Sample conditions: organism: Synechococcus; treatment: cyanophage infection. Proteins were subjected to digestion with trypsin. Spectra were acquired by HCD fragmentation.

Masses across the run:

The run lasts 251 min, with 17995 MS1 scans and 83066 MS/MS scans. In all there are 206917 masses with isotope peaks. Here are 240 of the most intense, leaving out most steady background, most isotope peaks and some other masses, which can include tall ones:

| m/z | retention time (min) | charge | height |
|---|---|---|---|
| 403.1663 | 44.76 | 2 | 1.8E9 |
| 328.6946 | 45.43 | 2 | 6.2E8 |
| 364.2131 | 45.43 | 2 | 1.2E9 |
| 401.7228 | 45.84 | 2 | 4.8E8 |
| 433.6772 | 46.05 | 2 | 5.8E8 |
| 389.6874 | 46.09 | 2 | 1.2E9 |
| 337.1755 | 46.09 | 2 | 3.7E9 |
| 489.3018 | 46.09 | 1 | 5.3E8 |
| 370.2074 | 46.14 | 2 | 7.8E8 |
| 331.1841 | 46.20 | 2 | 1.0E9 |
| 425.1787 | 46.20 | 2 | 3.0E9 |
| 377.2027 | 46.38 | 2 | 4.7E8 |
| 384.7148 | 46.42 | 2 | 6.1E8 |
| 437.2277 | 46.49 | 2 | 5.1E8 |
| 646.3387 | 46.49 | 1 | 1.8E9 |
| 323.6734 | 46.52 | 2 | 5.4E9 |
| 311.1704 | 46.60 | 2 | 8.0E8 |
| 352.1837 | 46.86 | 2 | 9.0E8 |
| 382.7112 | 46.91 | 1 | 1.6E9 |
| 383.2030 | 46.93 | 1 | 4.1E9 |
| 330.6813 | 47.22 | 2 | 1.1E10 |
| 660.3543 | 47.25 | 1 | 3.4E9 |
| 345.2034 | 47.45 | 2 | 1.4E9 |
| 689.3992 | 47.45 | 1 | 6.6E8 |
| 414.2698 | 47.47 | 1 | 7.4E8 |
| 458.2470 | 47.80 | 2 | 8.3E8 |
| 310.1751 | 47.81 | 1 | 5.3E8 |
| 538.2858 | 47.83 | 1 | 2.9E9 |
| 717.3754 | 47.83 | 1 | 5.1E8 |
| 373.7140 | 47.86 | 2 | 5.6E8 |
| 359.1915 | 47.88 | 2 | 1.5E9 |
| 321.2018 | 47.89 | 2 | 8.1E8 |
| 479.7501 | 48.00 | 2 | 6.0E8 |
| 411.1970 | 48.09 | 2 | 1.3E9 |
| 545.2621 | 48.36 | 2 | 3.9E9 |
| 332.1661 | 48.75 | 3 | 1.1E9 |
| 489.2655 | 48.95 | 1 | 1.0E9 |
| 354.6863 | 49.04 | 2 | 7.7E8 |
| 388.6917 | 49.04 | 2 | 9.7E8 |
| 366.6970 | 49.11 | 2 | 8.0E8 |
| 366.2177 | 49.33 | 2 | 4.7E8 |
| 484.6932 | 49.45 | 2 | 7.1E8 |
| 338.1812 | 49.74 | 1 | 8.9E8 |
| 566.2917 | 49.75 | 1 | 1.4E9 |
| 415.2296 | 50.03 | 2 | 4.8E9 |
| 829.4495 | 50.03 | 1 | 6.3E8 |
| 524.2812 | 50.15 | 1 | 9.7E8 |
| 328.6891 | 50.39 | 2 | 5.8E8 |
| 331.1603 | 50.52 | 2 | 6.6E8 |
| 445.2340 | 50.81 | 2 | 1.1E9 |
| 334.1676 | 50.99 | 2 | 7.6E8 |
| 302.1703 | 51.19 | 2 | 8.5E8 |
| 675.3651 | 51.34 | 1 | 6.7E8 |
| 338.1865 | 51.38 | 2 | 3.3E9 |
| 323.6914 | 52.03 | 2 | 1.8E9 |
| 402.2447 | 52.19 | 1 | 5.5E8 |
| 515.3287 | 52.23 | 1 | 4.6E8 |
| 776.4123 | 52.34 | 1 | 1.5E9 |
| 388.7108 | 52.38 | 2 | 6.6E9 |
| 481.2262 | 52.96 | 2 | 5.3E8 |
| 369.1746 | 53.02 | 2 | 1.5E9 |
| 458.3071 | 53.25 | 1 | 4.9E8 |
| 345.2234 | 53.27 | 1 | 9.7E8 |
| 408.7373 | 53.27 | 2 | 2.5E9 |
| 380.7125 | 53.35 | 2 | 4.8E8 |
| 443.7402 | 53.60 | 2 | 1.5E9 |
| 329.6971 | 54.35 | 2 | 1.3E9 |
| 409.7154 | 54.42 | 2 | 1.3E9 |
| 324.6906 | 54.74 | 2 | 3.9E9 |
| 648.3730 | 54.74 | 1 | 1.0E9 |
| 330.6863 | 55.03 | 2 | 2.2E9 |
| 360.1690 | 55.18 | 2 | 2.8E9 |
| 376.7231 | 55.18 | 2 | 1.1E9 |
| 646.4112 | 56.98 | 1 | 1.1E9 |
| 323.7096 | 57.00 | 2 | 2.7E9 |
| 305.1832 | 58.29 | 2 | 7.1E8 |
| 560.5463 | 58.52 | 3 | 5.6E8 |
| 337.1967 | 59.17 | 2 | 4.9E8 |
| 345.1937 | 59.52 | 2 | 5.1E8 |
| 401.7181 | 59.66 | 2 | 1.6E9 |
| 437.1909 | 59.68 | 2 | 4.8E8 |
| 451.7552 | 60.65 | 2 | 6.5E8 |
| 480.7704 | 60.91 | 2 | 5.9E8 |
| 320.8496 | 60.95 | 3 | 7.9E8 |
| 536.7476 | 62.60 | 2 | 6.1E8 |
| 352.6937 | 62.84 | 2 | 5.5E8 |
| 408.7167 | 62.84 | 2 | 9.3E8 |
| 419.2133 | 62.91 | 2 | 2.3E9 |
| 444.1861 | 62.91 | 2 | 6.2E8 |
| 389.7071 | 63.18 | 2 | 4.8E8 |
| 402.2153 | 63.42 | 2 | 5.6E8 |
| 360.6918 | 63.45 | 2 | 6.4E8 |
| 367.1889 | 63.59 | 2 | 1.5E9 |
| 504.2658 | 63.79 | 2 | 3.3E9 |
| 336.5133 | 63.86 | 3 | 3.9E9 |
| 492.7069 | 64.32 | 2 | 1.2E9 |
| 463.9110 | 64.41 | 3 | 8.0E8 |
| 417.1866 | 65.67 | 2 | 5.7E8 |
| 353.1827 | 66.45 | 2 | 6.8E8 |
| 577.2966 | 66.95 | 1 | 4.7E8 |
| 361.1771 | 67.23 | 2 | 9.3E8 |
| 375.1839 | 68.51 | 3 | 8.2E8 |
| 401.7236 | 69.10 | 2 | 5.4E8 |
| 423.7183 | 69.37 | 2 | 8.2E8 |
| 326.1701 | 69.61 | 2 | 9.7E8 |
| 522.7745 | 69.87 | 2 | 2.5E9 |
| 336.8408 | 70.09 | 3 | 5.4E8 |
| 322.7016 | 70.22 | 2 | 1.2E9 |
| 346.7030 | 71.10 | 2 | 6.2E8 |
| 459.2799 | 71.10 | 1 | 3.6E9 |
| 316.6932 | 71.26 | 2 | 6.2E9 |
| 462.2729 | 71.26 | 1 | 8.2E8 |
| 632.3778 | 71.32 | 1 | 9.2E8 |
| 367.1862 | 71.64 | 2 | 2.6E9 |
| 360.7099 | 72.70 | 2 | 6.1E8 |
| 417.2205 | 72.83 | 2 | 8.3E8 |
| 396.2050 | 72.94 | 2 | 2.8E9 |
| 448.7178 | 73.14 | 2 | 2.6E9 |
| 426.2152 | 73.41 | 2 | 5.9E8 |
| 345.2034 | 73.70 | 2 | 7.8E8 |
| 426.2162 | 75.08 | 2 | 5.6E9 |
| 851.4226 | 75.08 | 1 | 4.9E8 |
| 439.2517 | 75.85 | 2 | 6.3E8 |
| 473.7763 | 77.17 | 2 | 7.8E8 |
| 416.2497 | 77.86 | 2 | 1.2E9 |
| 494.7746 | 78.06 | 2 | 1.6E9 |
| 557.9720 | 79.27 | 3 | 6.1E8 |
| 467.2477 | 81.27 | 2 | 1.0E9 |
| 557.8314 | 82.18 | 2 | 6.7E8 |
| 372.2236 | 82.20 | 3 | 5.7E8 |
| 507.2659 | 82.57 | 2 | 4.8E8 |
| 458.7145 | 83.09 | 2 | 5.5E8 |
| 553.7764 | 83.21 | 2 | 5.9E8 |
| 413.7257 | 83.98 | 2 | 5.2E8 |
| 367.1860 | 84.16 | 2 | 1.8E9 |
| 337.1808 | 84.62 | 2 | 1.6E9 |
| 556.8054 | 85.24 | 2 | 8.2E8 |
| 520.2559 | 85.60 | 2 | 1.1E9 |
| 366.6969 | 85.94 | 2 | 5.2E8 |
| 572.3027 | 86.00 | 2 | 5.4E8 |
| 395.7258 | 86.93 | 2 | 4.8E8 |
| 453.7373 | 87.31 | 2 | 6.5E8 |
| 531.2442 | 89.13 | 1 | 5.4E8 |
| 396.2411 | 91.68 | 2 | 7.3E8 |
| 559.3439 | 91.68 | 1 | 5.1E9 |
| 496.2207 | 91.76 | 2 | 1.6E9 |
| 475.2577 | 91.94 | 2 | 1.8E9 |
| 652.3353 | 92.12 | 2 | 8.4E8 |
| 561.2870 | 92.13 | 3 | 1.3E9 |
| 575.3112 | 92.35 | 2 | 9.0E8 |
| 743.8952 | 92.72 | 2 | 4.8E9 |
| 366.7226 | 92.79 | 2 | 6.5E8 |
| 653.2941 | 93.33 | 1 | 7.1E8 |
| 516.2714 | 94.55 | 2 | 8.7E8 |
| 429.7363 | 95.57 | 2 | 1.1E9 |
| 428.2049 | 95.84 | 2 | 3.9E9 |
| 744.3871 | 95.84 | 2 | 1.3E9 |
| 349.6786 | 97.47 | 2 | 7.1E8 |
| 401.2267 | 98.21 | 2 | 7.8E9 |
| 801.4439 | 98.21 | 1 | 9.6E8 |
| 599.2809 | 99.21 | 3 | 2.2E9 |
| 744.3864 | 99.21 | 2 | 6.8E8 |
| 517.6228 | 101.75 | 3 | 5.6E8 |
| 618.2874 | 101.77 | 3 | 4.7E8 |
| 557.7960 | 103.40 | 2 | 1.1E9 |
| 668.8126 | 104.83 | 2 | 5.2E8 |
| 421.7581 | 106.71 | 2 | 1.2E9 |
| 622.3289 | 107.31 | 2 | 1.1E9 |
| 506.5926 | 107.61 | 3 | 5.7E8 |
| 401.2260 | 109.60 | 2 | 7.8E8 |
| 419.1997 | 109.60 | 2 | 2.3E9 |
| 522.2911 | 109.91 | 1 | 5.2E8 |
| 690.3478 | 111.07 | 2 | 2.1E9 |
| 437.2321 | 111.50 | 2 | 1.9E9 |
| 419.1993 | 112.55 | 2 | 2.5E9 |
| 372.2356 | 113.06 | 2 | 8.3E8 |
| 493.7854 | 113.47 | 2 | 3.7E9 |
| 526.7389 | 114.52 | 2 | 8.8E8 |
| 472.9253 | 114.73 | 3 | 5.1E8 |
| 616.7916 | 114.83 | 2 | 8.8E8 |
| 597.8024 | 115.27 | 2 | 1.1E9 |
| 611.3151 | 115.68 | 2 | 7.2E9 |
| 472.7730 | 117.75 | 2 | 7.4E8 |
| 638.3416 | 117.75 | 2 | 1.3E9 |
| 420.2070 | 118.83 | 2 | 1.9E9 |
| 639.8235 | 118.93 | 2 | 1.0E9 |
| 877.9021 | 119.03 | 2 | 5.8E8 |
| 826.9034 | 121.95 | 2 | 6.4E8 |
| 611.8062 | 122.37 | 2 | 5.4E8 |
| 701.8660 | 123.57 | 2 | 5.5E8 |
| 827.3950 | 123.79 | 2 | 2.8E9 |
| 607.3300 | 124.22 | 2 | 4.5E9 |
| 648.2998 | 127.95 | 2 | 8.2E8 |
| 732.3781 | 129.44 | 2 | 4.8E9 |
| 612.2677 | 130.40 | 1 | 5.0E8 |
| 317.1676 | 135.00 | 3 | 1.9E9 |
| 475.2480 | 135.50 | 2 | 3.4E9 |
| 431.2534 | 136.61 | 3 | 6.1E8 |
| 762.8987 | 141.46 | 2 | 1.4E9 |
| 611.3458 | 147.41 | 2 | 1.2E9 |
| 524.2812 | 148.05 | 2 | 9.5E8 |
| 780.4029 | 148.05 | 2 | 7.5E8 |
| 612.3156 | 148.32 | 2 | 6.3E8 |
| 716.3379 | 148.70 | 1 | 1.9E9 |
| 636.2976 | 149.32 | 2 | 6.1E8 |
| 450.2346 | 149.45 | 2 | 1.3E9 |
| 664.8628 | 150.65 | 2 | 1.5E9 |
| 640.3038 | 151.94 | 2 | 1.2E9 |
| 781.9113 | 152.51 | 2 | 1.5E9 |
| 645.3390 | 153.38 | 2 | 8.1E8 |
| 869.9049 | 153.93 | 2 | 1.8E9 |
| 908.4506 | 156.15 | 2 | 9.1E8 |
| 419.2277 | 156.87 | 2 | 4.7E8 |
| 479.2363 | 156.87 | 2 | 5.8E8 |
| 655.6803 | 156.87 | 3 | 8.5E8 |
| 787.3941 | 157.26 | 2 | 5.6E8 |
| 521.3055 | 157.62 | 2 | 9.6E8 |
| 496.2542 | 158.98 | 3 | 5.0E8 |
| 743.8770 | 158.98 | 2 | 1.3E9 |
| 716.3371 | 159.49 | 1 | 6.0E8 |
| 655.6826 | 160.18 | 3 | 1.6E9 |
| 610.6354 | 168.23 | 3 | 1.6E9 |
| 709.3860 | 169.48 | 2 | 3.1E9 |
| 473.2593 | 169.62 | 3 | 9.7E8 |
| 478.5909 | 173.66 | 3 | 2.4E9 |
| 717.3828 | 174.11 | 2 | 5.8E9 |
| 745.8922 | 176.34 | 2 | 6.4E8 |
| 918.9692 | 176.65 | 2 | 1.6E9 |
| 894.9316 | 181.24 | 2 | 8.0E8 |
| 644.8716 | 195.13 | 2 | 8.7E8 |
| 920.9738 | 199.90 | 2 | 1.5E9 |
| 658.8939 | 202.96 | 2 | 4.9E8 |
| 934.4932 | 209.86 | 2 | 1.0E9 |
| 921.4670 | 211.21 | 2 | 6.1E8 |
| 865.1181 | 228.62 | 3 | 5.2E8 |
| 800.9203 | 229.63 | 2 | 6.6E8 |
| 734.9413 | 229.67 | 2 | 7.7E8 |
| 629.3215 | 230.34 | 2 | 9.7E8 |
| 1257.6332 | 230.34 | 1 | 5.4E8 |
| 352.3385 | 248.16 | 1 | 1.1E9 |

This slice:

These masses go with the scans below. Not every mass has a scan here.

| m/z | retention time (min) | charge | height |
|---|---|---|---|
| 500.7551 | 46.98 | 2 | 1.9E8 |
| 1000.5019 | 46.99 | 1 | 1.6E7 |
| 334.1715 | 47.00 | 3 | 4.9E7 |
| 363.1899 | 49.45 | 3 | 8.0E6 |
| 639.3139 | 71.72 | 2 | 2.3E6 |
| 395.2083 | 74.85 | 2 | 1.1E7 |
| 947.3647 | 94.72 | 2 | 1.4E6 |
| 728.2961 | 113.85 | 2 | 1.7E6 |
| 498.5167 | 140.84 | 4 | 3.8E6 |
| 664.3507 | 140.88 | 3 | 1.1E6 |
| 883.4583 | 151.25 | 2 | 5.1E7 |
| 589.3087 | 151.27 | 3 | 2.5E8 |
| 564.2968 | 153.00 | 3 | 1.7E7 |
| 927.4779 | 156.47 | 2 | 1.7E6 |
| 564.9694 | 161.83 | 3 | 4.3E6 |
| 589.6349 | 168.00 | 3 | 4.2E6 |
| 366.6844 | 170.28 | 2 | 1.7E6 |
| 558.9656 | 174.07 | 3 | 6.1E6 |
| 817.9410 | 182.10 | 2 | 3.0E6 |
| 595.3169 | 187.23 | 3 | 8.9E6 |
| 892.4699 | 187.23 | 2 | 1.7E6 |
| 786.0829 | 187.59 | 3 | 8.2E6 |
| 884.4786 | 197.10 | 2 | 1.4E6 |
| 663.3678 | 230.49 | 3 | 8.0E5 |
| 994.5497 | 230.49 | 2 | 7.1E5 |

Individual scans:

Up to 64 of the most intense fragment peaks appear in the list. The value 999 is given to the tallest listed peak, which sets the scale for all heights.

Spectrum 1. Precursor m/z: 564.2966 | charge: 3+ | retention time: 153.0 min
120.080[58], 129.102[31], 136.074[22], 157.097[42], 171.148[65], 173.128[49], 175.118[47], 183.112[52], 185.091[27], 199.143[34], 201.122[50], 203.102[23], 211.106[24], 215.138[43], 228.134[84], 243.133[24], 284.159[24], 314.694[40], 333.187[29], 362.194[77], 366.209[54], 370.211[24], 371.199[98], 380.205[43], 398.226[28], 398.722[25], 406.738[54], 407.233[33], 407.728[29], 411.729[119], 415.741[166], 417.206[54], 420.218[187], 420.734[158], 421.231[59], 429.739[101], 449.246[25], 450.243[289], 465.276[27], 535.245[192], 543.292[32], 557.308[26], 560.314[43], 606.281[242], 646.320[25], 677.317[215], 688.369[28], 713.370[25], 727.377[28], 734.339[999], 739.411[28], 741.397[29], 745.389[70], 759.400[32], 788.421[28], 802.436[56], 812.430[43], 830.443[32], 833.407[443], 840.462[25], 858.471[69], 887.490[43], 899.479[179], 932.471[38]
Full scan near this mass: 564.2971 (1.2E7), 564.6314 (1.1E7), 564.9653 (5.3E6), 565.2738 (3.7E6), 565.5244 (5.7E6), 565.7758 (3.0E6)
Peak assignments: 175.118 y1, 333.187 y3, 420.218 y4, 535.245 y5, 606.281 y6, 677.317 y7, 734.339 y8, 833.407 y9, 417.206 y9++, 932.471 y10, 557.308 b5, 759.400 b7, 380.205 b7++, 858.471 b8, 429.739 b8++, 741.397 b7-H2O, 371.199 b7-H2O++, 840.462 b8-H2O, 420.734 b8-H2O++, 421.231 b8-NH3++, 129.102 internal-VG-CO, 157.097 internal-VG, 171.148 internal-VV-CO, 173.128 internal-TV-CO, 183.112 internal-TV-H2O, 185.091 internal-TT-H2O, 199.143 internal-VV, 201.122 internal-TV, 203.102 internal-TT, 215.138 internal-IT, 228.134 internal-VGA
Ranking:
- M[Oxidation]KS[Dehydrated]VITTVVGAADSASR (prob. 40%)
- M[Oxidation]KSVITT[Dehydrated]VVGAADSASR (prob. 25%)
- M[Oxidation]KSVIT[Dehydrated]TVVGAADSASR (prob. 25%)
The site of the modification is ambiguous.

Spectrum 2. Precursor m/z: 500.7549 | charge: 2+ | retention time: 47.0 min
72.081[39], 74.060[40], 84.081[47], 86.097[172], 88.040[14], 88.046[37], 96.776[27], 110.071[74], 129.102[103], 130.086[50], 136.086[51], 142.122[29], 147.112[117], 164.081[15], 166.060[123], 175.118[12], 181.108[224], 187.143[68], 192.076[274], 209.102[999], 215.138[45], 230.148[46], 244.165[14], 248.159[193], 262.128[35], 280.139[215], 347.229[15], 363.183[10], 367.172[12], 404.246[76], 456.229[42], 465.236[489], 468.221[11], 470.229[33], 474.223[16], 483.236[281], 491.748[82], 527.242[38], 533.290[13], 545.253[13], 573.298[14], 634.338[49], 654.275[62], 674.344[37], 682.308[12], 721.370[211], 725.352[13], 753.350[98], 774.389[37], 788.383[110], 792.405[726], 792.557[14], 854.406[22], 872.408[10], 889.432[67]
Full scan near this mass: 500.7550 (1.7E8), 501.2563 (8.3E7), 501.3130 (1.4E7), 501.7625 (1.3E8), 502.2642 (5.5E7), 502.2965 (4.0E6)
Peak assignments: 147.112 y1, 248.159 y2, 347.229 y3, 404.246 y4, 533.290 y5, 634.338 y6, 721.370 y7, 792.405 y8, 465.236 y9++, 209.102 b2, 280.139 b3, 367.172 b4, 468.221 b5, 654.275 b7, 753.350 b8, 129.102 y1-H2O, 130.086 y1-NH3, 230.148 y2-H2O, 774.389 y8-H2O, 456.229 y9-H2O++, 262.128 b3-H2O, 181.108 a2, 725.352 a8, 491.748 precursor-H2O++, 72.081 Imm-V, 74.060 Imm-T, 84.081 Imm-K-NH3, 110.071 Imm-H
Ranking:
- AHASTEGVTK (prob. 99%)

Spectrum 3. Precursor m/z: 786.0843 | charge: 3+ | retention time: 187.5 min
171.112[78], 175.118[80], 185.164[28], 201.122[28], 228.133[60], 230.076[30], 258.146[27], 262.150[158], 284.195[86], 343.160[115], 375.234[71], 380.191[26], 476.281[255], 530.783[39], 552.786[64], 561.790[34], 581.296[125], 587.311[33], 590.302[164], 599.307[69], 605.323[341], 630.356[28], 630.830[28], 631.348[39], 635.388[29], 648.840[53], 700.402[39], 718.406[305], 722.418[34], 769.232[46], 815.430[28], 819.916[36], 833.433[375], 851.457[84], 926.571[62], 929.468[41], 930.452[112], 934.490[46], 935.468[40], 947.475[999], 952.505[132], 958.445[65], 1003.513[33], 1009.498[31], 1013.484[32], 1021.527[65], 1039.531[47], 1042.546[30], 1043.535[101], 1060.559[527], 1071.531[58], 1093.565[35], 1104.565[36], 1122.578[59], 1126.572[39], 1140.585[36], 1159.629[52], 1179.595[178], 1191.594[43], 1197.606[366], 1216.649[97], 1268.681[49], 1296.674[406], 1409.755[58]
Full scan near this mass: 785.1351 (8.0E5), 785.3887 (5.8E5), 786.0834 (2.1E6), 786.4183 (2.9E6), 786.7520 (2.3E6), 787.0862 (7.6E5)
Peak assignments: 605.323 y5, 718.406 y6, 833.433 y7, 947.475 y8, 1060.559 y9, 530.783 y9++, 1159.629 y10, 1216.649 y11, 1093.565 y20++, 171.112 b2, 284.195 b3, 635.388 b6, 722.418 b7, 851.457 b8, 952.505 b9, 1039.531 b10, 1140.585 b11, 1197.606 b12, 599.307 b12++, 1296.674 b13, 648.840 b13++, 1409.755 b14, 819.916 b16++, 587.311 y5-H2O, 929.468 y8-H2O, 930.452 y8-NH3, 1042.546 y9-H2O, 1043.535 y9-NH3, 934.490 b9-H2O, 1021.527 b10-H2O, 1122.578 b11-H2O, 561.790 b11-H2O++, 1179.595 b12-H2O, 590.302 b12-H2O++, 1268.681 a13, 228.133 internal-IN, 230.076 internal-ND, 258.146 internal-TGV, 343.160 internal-IND
Ranking:
- AVILTHSETSTGVINDLETIS[Formyl]K (prob. 55%)
- AVILTHSETSTGVINDLET[Formyl]ISK (prob. 35%)
- something else (prob. 10%)
The site of the modification is ambiguous.

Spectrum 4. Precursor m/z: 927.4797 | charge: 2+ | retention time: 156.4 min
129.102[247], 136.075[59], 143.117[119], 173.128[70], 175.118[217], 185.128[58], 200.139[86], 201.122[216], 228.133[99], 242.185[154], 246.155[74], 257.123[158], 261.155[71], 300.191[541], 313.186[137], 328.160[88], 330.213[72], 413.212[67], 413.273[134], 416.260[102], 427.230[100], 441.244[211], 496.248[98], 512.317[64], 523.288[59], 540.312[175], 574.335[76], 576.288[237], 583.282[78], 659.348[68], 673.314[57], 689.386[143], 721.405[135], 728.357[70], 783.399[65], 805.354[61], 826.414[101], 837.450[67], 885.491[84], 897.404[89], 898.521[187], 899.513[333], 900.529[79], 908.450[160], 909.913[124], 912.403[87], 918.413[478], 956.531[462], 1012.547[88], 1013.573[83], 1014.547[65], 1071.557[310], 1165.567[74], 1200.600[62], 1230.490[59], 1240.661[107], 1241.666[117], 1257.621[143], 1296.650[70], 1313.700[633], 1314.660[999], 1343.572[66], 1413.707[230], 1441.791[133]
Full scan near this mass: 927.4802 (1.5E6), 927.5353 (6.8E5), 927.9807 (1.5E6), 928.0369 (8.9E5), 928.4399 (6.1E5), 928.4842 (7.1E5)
Peak assignments: 175.118 y1, 246.155 y2, 416.260 y4, 576.288 y5, 899.513 y8, 956.531 y9, 1200.600 y11, 1257.621 y12, 1413.707 y14, 185.128 b2, 313.186 b3, 441.244 b4, 540.312 b5, 826.414 y16-H2O++, 523.288 b5-NH3, 512.317 a5, 328.160 internal-AQQ, 413.212 internal-QQVG, 427.230 internal-AQQV
Ranking:
- IAQQVGGDEGPIIC[Carbamidomethyl]GLAR (prob. 90%)
- IAQQVGGEDGPIIC[Carbamidomethyl]GLAR (prob. 10%)
Two adjacent residues could be the other way round.

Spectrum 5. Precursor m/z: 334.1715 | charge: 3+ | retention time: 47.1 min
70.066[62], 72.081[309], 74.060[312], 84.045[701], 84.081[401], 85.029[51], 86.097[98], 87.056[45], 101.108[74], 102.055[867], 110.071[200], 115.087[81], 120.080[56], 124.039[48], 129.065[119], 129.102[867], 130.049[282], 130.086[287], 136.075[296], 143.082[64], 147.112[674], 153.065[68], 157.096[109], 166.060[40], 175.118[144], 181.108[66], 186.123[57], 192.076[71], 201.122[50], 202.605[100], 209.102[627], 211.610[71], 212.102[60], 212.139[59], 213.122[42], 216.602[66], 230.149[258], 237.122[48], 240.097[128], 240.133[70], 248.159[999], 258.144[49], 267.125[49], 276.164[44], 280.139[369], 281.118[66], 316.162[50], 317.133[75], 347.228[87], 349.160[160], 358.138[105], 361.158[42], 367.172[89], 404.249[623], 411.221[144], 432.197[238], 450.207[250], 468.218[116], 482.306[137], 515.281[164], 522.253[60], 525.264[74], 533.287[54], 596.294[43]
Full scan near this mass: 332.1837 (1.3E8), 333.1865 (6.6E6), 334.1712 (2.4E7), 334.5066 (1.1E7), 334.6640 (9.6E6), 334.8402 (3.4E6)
The same neutral mass as scan 2, in a different charge state and at about the same time. Recurring here: that scan's b3, b4, b5, y1, y2, y3, y4 and y5.
Peak assignments: 147.112 y1, 74.060 y1++, 248.159 y2, 347.228 y3, 404.249 y4, 533.287 y5, 209.102 b2, 280.139 b3, 367.172 b4, 468.218 b5, 129.102 y1-H2O, 130.086 y1-NH3, 230.149 y2-H2O, 515.281 y5-H2O, 258.144 y5-H2O++, 349.160 b4-H2O, 450.207 b5-H2O, 181.108 a2, 157.096 internal-GV, 201.122 internal-VT, 72.081 Imm-V, 84.045 Imm-E-H2O, 84.081 Imm-K-NH3, 101.108 Imm-K, 102.055 Imm-E, 110.071 Imm-H
Ranking:
- AHASTEGVTK (prob. 99%)

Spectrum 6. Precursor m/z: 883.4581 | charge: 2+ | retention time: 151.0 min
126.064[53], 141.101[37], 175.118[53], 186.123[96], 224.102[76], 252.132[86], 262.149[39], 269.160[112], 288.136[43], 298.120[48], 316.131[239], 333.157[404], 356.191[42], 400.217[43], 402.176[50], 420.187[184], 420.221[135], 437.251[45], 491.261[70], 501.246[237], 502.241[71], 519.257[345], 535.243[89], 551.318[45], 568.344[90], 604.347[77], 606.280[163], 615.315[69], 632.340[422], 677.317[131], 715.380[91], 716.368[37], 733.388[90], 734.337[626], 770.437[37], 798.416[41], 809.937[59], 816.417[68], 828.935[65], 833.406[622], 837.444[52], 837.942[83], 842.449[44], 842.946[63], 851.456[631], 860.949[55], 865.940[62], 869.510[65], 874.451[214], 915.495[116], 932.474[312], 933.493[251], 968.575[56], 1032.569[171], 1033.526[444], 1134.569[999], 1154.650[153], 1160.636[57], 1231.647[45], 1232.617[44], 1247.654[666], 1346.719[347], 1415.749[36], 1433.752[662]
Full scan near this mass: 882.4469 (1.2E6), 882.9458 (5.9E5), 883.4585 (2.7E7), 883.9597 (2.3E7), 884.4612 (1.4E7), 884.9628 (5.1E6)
Peak assignments: 175.118 y1, 262.149 y2, 420.221 y4, 535.243 y5, 606.280 y6, 677.317 y7, 734.337 y8, 833.406 y9, 932.474 y10, 1033.526 y11, 1134.569 y12, 1247.654 y13, 1346.719 y14, 1433.752 y15, 809.937 y16++, 333.157 b2, 420.187 b3, 519.257 b4, 632.340 b5, 733.388 b6, 933.493 b8, 1032.569 b9, 1160.636 b11, 1415.749 y15-H2O, 269.160 b2-CH4SO, 316.131 b2-NH3, 356.191 b3-CH4SO, 402.176 b3-H2O, 501.246 b4-H2O, 568.344 b5-CH4SO, 615.315 b5-NH3, 715.380 b6-H2O, 716.368 b6-NH3, 770.437 b7-CH4SO, 816.417 b7-H2O, 869.510 b8-CH4SO, 915.495 b8-H2O, 968.575 b9-CH4SO, 491.261 a4, 604.347 a5, 851.456 precursor-CH4SO++, 874.451 precursor-H2O++
Ranking:
- M[Oxidation]K[Carbamidomethyl]SVITTVVGAADSASR (prob. 90%)

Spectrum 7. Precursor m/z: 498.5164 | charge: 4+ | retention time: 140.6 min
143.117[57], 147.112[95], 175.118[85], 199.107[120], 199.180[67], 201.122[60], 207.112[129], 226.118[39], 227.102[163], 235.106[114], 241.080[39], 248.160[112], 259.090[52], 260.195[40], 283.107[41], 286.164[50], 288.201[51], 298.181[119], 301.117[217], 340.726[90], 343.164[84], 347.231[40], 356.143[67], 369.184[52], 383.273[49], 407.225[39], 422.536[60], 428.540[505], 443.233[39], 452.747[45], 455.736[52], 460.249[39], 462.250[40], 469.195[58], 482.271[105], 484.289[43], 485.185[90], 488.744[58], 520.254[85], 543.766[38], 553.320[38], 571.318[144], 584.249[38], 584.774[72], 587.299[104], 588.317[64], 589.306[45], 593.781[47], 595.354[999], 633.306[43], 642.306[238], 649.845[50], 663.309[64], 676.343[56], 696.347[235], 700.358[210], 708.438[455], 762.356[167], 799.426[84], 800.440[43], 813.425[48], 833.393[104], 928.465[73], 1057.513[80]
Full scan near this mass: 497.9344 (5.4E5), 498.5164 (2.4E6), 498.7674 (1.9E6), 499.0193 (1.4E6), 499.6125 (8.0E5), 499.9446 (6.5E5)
Peak assignments: 147.112 y1, 248.160 y2, 347.231 y3, 484.289 y4, 571.318 y5, 286.164 y5++, 700.358 y6, 799.426 y7, 928.465 y8, 1057.513 y9, 593.781 y10++, 642.306 y11++, 428.540 y11+++, 383.273 b3, 595.354 b5, 298.181 b5++, 708.438 b6, 455.736 y8-H2O++, 520.254 y9-H2O++, 584.774 y10-H2O++, 633.306 y11-H2O++, 199.180 a2, 199.107 internal-PE-CO, 201.122 internal-VT, 227.102 internal-PE, 241.080 internal-EE-H2O, 259.090 internal-EE, 356.143 internal-PEE, 369.184 internal-RPD, 482.271 internal-LRPD, 485.185 internal-PEEE
Ranking:
- ILRPDIPEEEVESHVTK (prob. 99%)

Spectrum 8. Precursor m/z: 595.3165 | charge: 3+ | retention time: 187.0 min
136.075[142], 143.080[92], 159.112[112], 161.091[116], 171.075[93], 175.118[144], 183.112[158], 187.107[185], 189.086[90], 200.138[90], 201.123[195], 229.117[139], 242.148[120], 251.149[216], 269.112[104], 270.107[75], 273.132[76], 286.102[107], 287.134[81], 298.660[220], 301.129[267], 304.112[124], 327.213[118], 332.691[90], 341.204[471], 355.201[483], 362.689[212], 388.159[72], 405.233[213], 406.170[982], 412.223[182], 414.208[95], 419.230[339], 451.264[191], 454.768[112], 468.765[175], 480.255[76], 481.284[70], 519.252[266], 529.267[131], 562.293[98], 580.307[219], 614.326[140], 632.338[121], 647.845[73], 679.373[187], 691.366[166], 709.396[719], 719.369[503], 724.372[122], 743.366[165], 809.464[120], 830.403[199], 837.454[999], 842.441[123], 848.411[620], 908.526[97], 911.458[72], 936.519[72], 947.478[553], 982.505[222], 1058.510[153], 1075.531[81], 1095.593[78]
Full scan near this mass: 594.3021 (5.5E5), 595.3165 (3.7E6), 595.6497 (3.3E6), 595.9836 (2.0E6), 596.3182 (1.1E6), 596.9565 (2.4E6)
Peak assignments: 269.112 y2, 406.170 y3, 519.252 y4, 632.338 y5, 719.369 y6, 848.411 y7, 947.478 y8, 1075.531 y9, 327.213 b3, 481.284 b5, 298.660 b6++, 709.396 b7, 355.201 b7++, 837.454 b8, 419.230 b8++, 936.519 b9, 468.765 b9++, 388.159 y3-H2O, 614.326 y5-H2O, 830.403 y7-H2O, 1058.510 y9-NH3, 529.267 y9-H2O++, 809.464 a8, 908.526 a9, 183.112 internal-SL-H2O, 201.123 internal-SL, 229.117 internal-DI, 242.148 internal-IQ, 251.149 internal-IH, 270.107 internal-PGD, 273.132 internal-HY-CO, 301.129 internal-HY, 451.264 internal-SLIH, 136.075 Imm-Y
Ranking:
- GRLPGDIQVESLIHYS (prob. 99%)

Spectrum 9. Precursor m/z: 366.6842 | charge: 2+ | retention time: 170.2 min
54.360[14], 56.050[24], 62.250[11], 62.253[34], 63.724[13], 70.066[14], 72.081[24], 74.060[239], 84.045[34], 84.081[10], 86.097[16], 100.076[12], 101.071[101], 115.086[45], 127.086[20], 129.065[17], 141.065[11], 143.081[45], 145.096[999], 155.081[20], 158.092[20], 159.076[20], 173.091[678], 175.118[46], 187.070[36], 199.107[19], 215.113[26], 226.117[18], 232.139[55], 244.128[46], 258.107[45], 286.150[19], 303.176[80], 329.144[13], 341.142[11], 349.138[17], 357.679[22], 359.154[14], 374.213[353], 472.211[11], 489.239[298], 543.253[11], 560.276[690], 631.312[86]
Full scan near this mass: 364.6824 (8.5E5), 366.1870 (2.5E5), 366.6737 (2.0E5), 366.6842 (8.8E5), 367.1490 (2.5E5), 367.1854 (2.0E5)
Peak assignments: 175.118 y1, 232.139 y2, 303.176 y3, 374.213 y4, 489.239 y5, 560.276 y6, 631.312 y7, 173.091 b2, 244.128 b3, 359.154 b4, 158.092 y1-NH3, 215.113 y2-NH3, 286.150 y3-NH3, 472.211 y5-NH3, 543.253 y6-NH3, 155.081 b2-H2O, 226.117 b3-H2O, 341.142 b4-H2O, 74.060 a1, 145.096 a2, 357.679 precursor-H2O++, 101.071 internal-AG-CO, 115.086 internal-AA-CO, 129.065 internal-AG, 143.081 internal-AA, 159.076 internal-AD-CO, 187.070 internal-AD, 258.107 internal-AAD, 329.144 internal-AADA
Ranking:
- TAADAAGR (prob. 99%)

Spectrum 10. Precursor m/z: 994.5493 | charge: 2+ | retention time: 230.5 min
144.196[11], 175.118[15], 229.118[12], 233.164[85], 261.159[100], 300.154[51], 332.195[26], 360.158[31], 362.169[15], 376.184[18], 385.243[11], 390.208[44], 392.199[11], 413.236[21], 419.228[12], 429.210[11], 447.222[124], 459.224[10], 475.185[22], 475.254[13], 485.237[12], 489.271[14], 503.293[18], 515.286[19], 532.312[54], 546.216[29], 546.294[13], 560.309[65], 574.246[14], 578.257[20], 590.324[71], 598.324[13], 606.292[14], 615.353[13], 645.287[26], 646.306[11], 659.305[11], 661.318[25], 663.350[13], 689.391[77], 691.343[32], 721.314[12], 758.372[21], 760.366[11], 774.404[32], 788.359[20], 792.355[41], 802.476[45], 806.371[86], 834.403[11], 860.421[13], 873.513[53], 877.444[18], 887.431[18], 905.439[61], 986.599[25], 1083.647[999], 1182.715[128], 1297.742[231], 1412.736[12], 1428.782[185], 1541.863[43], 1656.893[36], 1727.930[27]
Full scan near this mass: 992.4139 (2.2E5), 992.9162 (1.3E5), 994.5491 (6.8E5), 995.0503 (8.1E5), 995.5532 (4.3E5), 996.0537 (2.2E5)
Peak assignments: 175.118 y1, 390.208 y4, 503.293 y5, 590.324 y6, 689.391 y7, 802.476 y8, 873.513 y9, 986.599 y10, 1083.647 y11, 1182.715 y12, 1297.742 y13, 1428.782 y14, 1541.863 y15, 1656.893 y16, 1727.930 y17, 261.159 b2, 332.195 b3, 447.222 b4, 560.309 b5, 691.343 b6, 806.371 b7, 905.439 b8, 429.210 b4-H2O, 788.359 b7-H2O, 887.431 b8-H2O, 233.164 a2, 419.228 a4, 532.312 a5, 663.350 a6, 877.444 a8, 229.118 internal-DL, 300.154 internal-LAD, 360.158 internal-DLM, 413.236 internal-LADL, 459.224 internal-LMDV, 475.185 internal-DLMD
Ranking:
- FLADLMDVPIAIVSLGASR (prob. 99%)

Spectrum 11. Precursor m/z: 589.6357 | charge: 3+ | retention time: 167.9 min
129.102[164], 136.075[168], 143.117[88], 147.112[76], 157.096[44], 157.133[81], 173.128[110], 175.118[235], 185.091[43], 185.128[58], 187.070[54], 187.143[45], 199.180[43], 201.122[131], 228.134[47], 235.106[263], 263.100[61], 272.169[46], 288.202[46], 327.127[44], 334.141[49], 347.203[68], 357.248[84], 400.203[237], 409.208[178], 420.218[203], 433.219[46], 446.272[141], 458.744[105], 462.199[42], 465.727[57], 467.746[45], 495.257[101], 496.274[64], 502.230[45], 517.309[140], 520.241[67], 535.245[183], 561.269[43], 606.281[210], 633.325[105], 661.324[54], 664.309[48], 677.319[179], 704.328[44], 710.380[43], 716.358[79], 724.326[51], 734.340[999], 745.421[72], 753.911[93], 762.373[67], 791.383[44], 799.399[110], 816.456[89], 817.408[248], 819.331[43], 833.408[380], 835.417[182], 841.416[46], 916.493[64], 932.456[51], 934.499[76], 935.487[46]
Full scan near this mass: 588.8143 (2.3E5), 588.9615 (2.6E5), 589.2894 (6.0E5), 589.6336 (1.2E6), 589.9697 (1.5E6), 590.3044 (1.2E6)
Compared with scan 6, this peptide measures about 0.98 Da heavier. Recurring here: scan 6's y1, y4, y5, y6, y7, y8 and y9. Moved by the same mass: that scan's b2 to 334.141, b4 to 520.241, b5 to 633.325.
Peak assignments: 175.118 y1, 420.218 y4, 535.245 y5, 606.281 y6, 677.319 y7, 734.340 y8, 833.408 y9, 334.141 b2, 520.241 b4, 633.325 b5, 835.417 b7, 467.746 b8++, 502.230 b4-H2O, 716.358 b6-H2O, 817.408 b7-H2O, 409.208 b7-H2O++, 458.744 b8-H2O++, 129.102 internal-VG-CO, 157.096 internal-VG, 173.128 internal-TV-CO, 187.070 internal-AD, 201.122 internal-TV, 228.134 internal-VGA
Ranking:
- M[Oxidation]K[Carboxymethyl]SVITTVVGAADSASR (prob. 75%)
- something else (prob. 25%)

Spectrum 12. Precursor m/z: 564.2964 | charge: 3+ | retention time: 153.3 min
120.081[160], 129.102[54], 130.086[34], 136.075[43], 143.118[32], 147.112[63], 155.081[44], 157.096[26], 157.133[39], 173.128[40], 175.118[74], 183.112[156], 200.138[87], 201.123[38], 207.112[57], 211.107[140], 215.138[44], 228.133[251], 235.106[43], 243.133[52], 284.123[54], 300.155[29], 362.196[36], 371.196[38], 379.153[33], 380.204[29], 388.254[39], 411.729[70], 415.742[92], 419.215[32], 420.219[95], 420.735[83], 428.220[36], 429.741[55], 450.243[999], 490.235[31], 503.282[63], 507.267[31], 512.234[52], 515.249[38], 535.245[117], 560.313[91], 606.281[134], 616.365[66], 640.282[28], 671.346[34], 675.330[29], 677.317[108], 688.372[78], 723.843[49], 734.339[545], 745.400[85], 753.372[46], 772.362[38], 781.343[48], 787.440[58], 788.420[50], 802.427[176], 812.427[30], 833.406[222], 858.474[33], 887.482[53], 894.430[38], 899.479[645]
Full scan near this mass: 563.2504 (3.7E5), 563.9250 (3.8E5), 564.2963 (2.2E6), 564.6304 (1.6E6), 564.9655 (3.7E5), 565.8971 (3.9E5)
Peak assignments: 175.118 y1, 420.219 y4, 535.245 y5, 606.281 y6, 677.317 y7, 734.339 y8, 833.406 y9, 380.204 b7++, 858.474 b8, 429.741 b8++, 371.196 b7-H2O++, 420.735 b8-H2O++, 228.133 internal-VGA
Ranking:
- M[Oxidation]KSVITT[Dehydrated]VVGAADSASR (prob. 30%)
- M[Oxidation]KSVIT[Dehydrated]TVVGAADSASR (prob. 30%)
- M[Oxidation]KS[Dehydrated]VITTVVGAADSASR (prob. 25%)
The site of the modification is ambiguous.

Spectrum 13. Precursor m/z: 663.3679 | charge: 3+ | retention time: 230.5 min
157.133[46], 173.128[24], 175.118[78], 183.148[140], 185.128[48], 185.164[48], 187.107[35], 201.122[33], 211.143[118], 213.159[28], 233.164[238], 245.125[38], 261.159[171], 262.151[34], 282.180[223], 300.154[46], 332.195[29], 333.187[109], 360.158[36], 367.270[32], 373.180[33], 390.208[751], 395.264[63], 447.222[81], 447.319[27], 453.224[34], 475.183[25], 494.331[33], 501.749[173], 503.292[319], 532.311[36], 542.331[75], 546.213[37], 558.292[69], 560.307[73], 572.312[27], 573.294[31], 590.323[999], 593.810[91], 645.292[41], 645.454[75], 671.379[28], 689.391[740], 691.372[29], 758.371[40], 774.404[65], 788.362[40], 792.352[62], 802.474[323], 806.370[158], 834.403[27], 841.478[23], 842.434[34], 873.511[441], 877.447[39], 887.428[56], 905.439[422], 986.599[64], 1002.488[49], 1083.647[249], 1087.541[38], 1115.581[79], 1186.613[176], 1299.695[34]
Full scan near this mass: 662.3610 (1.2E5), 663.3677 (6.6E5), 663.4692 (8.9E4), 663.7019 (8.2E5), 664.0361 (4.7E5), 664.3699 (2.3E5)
The same neutral mass as scan 10, at another charge and at about the same time. Recurring here: that scan's y4, y5, y6, y7, y8, y9, y10 and y11.
Peak assignments: 175.118 y1, 262.151 y2, 333.187 y3, 390.208 y4, 503.292 y5, 590.323 y6, 689.391 y7, 802.474 y8, 873.511 y9, 986.599 y10, 1083.647 y11, 542.331 y11++, 261.159 b2, 332.195 b3, 447.222 b4, 560.307 b5, 806.370 b7, 905.439 b8, 1002.488 b9, 1115.581 b10, 1186.613 b11, 1299.695 b12, 245.125 y2-NH3, 373.180 y4-NH3, 572.312 y6-H2O, 573.294 y6-NH3, 671.379 y7-H2O, 788.362 b7-H2O, 887.428 b8-H2O, 233.164 a2, 532.311 a5, 877.447 a8, 157.133 internal-LA-CO, 173.128 internal-SL-CO, 183.148 internal-PI-CO, 185.128 internal-LA, 185.164 internal-IV-CO, 187.107 internal-VS, 201.122 internal-SL, 211.143 internal-PI, 213.159 internal-IV, 282.180 internal-PIA, 300.154 internal-LAD, 360.158 internal-DLM, 395.264 internal-PIAI, 475.183 internal-DLMD, 494.331 internal-PIAIV
Ranking:
- FLADLMDVPIAIVSLGASR (prob. 99%)

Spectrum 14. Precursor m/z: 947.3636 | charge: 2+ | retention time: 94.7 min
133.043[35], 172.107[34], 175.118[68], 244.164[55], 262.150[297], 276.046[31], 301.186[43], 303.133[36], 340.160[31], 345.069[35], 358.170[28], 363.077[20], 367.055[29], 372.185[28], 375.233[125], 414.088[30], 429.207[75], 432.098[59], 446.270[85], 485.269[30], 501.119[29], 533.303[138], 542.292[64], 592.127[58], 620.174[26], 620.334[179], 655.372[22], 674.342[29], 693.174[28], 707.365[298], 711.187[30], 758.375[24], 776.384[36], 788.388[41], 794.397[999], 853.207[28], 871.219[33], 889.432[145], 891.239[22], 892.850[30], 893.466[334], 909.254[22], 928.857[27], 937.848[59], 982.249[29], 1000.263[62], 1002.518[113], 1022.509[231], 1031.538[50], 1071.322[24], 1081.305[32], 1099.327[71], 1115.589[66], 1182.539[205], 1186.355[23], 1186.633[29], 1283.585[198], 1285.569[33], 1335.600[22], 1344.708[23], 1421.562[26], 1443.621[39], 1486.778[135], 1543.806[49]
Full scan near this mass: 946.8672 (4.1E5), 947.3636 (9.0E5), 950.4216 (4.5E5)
Peak assignments: no assignments
Ranking: none found

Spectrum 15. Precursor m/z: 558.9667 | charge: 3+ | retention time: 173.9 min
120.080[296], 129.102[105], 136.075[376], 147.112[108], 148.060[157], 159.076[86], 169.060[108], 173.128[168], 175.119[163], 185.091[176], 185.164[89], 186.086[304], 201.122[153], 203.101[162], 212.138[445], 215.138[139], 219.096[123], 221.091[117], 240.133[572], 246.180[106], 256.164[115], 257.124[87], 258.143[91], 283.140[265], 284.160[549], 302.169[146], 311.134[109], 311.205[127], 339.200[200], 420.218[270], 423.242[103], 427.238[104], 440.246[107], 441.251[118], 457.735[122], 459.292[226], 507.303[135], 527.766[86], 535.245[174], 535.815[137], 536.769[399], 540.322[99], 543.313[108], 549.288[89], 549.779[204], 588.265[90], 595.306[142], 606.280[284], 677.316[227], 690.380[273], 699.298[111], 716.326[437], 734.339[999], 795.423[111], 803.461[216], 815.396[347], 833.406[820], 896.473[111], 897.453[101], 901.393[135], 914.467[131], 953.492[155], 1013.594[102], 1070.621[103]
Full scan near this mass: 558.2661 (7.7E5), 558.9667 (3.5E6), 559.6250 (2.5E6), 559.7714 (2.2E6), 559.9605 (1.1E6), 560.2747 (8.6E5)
Peak assignments: no assignments
Ranking: no reliable match

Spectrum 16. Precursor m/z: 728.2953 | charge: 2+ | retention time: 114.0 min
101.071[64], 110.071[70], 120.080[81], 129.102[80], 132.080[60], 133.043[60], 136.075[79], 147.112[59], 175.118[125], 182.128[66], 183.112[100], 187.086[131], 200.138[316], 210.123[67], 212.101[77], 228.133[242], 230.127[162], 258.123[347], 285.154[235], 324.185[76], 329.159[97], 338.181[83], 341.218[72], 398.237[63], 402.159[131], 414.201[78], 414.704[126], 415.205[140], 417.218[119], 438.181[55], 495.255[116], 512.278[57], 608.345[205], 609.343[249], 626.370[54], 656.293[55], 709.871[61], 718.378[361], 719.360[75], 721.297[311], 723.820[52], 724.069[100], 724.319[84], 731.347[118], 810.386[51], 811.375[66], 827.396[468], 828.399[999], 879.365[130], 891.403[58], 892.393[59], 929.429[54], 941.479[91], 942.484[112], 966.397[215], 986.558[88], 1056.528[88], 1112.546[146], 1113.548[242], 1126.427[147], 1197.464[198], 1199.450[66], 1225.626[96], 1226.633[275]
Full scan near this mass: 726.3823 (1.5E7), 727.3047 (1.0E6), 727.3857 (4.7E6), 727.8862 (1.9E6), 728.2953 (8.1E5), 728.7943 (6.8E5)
Peak assignments: 147.112 y1, 438.181 y3, 721.297 y6, 879.365 y8, 966.397 y9, 1126.427 y10, 1197.464 y11, 258.123 b2, 329.159 b3, 129.102 y1-H2O, 230.127 a2, 133.043 Imm-C(cam)
Ranking:
- AWAC[Carbamidomethyl]SGTPADC[Carbamidomethyl]MK as its M+1 isotope (prob. 99%)

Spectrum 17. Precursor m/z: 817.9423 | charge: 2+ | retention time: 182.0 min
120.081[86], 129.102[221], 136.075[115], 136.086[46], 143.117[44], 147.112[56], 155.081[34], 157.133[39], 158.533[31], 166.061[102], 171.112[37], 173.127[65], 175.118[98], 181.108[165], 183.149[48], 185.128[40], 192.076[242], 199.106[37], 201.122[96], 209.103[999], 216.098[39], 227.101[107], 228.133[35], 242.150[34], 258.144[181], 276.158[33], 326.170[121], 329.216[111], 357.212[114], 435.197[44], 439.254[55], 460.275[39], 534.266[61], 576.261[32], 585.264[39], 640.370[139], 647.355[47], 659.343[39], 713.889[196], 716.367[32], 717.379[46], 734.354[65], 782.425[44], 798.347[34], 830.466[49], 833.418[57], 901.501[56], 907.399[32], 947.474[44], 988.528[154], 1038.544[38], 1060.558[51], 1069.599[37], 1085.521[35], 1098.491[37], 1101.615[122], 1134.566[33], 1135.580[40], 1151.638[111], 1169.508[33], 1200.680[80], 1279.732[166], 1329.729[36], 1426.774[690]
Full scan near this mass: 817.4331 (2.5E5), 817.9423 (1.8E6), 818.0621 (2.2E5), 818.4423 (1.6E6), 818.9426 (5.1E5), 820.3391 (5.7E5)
Peak assignments: 147.112 y1, 276.158 y2, 460.275 y4, 717.379 y6, 830.466 y7, 901.501 y8, 988.528 y9, 1101.615 y10, 1200.680 y11, 1329.729 y12, 1426.774 y13, 713.889 y13++, 782.425 y14++, 209.103 b2, 435.197 b4, 534.266 b5, 647.355 b6, 129.102 y1-H2O, 258.144 y2-H2O, 716.367 b7-H2O, 181.108 a2, 157.133 internal-AL-CO, 173.127 internal-IS-CO, 185.128 internal-AL, 199.106 internal-PE-CO, 201.122 internal-IS, 227.101 internal-PE, 242.150 internal-LQ, 326.170 internal-PEV, 439.254 internal-PEVI
Ranking:
- AHPEVISALQEAIEK (prob. 99%)

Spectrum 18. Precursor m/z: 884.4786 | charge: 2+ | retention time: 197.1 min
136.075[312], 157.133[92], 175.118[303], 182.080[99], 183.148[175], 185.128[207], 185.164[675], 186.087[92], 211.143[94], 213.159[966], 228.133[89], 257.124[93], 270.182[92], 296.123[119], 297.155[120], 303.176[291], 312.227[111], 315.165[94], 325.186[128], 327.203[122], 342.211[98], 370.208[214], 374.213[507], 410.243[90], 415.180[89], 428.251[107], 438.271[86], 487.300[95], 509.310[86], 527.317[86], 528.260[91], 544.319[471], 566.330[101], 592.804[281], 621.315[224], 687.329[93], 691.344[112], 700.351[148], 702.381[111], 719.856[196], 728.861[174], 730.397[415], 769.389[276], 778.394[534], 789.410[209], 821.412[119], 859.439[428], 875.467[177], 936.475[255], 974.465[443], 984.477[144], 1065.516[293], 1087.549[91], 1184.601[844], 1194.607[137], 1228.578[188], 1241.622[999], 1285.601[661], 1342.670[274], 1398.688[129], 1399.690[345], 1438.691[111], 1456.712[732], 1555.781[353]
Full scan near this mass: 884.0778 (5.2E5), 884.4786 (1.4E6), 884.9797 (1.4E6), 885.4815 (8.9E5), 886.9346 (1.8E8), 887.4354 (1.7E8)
Peak assignments: 175.118 y1, 303.176 y3, 374.213 y4, 487.300 y5, 544.319 y6, 730.397 y7, 859.439 y8, 974.465 y9, 1087.549 y10, 1184.601 y11, 592.804 y11++, 1241.622 y12, 621.315 y12++, 1342.670 y13, 1399.690 y14, 700.351 y14++, 1456.712 y15, 728.861 y15++, 1555.781 y16, 778.394 y16++, 213.159 b2, 312.227 b3, 527.317 b6, 691.344 y14-H2O++, 1438.691 y15-H2O, 719.856 y15-H2O++, 769.389 y16-H2O++, 509.310 b6-H2O, 566.330 b7-H2O, 185.164 a2, 875.467 precursor-H2O++, 157.133 internal-IA-CO, 183.148 internal-PL-CO, 185.128 internal-IA, 211.143 internal-PL, 315.165 internal-VGGT
Ranking:
- LVVGGTGPLDEWGIAGAR (prob. 90%)

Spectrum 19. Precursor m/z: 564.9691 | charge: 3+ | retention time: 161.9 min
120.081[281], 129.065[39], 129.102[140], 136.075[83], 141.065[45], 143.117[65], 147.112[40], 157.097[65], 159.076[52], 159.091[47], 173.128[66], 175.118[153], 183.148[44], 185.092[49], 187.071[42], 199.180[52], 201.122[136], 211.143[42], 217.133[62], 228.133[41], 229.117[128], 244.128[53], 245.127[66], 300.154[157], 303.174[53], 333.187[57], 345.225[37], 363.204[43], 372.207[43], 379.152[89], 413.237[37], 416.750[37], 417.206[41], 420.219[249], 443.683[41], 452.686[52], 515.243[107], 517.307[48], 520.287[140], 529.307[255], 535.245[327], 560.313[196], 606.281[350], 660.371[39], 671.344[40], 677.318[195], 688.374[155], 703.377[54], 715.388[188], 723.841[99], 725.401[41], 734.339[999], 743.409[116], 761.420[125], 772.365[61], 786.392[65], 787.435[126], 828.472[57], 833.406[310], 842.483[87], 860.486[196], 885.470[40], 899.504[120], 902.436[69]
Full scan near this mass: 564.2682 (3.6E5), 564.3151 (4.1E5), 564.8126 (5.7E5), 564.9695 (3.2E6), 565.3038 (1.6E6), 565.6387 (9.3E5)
Against scan 6, this peptide measures about 73.02 Da lighter. Recurring here: scan 6's y1, y4, y5, y6, y7, y8 and y9. Moved by the same mass: that scan's b6 to 660.371, b8 to 860.486.
Peak assignments: 175.118 y1, 333.187 y3, 420.219 y4, 535.245 y5, 606.281 y6, 677.318 y7, 734.339 y8, 833.406 y9, 417.206 y9++, 660.371 b6, 761.420 b7, 860.486 b8, 245.127 y2-NH3, 743.409 b7-H2O, 372.207 b7-H2O++, 842.483 b8-H2O, 129.065 internal-GA, 129.102 internal-VG-CO, 141.065 internal-SA-H2O, 157.097 internal-VG, 159.076 internal-SA, 173.128 internal-TV-CO, 187.071 internal-AD, 201.122 internal-TV, 228.133 internal-VGA
Ranking:
- MKSVITTVVGAADSASR (prob. 99%)

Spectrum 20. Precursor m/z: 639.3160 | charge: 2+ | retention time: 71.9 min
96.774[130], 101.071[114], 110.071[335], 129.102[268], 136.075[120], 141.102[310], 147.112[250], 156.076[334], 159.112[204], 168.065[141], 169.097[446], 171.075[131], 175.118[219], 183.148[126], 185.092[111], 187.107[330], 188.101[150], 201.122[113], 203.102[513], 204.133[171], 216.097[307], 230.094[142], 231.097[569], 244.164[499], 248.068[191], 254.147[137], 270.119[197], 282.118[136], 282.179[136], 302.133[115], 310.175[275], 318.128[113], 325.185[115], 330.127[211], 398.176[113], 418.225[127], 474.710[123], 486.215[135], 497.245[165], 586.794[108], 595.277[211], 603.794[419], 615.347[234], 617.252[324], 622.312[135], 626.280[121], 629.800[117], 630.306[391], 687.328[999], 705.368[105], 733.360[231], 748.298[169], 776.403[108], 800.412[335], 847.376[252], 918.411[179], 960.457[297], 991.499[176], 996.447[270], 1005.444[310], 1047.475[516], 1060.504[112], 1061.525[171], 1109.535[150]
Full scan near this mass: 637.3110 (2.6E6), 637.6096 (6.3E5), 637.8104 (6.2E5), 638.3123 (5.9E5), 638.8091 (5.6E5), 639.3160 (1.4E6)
Peak assignments: 156.076 y1, 270.119 y2, 398.176 y3, 497.245 y4, 996.447 y8, 1109.535 y9, 603.794 y10++, 169.097 b2, 282.179 b3, 595.277 y10-NH3++, 141.102 a2, 630.306 precursor-H2O++, 325.185 internal-PLN, 101.071 Imm-Q, 110.071 Imm-H
Ranking:
- APLNQQEVQNH (prob. 99%)

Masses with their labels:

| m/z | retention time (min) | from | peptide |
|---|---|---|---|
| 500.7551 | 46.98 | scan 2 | AHASTEGVTK |
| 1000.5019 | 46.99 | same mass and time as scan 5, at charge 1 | AHASTEGVTK |
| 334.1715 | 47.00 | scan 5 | AHASTEGVTK |
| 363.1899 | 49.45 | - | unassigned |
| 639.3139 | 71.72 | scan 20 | APLNQQEVQNH |
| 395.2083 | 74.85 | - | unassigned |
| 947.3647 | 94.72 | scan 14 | unassigned |
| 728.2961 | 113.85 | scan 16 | AWAC[Carbamidomethyl]SGTPADC[Carbamidomethyl]MK as its M+1 isotope |
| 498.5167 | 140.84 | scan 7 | ILRPDIPEEEVESHVTK |
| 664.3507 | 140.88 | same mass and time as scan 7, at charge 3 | ILRPDIPEEEVESHVTK |
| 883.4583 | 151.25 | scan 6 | M[Oxidation]K[Carbamidomethyl]SVITTVVGAADSASR |
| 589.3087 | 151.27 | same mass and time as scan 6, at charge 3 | M[Oxidation]K[Carbamidomethyl]SVITTVVGAADSASR |
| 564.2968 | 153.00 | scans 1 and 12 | M[Oxidation]KS[Dehydrated]VITTVVGAADSASR (site uncertain) |
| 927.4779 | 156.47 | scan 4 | IAQQVGGDEGPIIC[Carbamidomethyl]GLAR |
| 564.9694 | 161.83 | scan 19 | MKSVITTVVGAADSASR |
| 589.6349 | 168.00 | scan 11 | M[Oxidation]K[Carboxymethyl]SVITTVVGAADSASR (uncertain) |
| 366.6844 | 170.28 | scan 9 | TAADAAGR |
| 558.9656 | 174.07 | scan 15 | unassigned |
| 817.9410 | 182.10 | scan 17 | AHPEVISALQEAIEK |
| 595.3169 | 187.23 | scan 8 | GRLPGDIQVESLIHYS |
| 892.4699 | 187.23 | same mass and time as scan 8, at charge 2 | GRLPGDIQVESLIHYS |
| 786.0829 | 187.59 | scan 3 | AVILTHSETSTGVINDLETIS[Formyl]K (site uncertain) |
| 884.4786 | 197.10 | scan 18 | LVVGGTGPLDEWGIAGAR |
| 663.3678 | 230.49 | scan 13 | FLADLMDVPIAIVSLGASR |
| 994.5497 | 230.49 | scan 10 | FLADLMDVPIAIVSLGASR |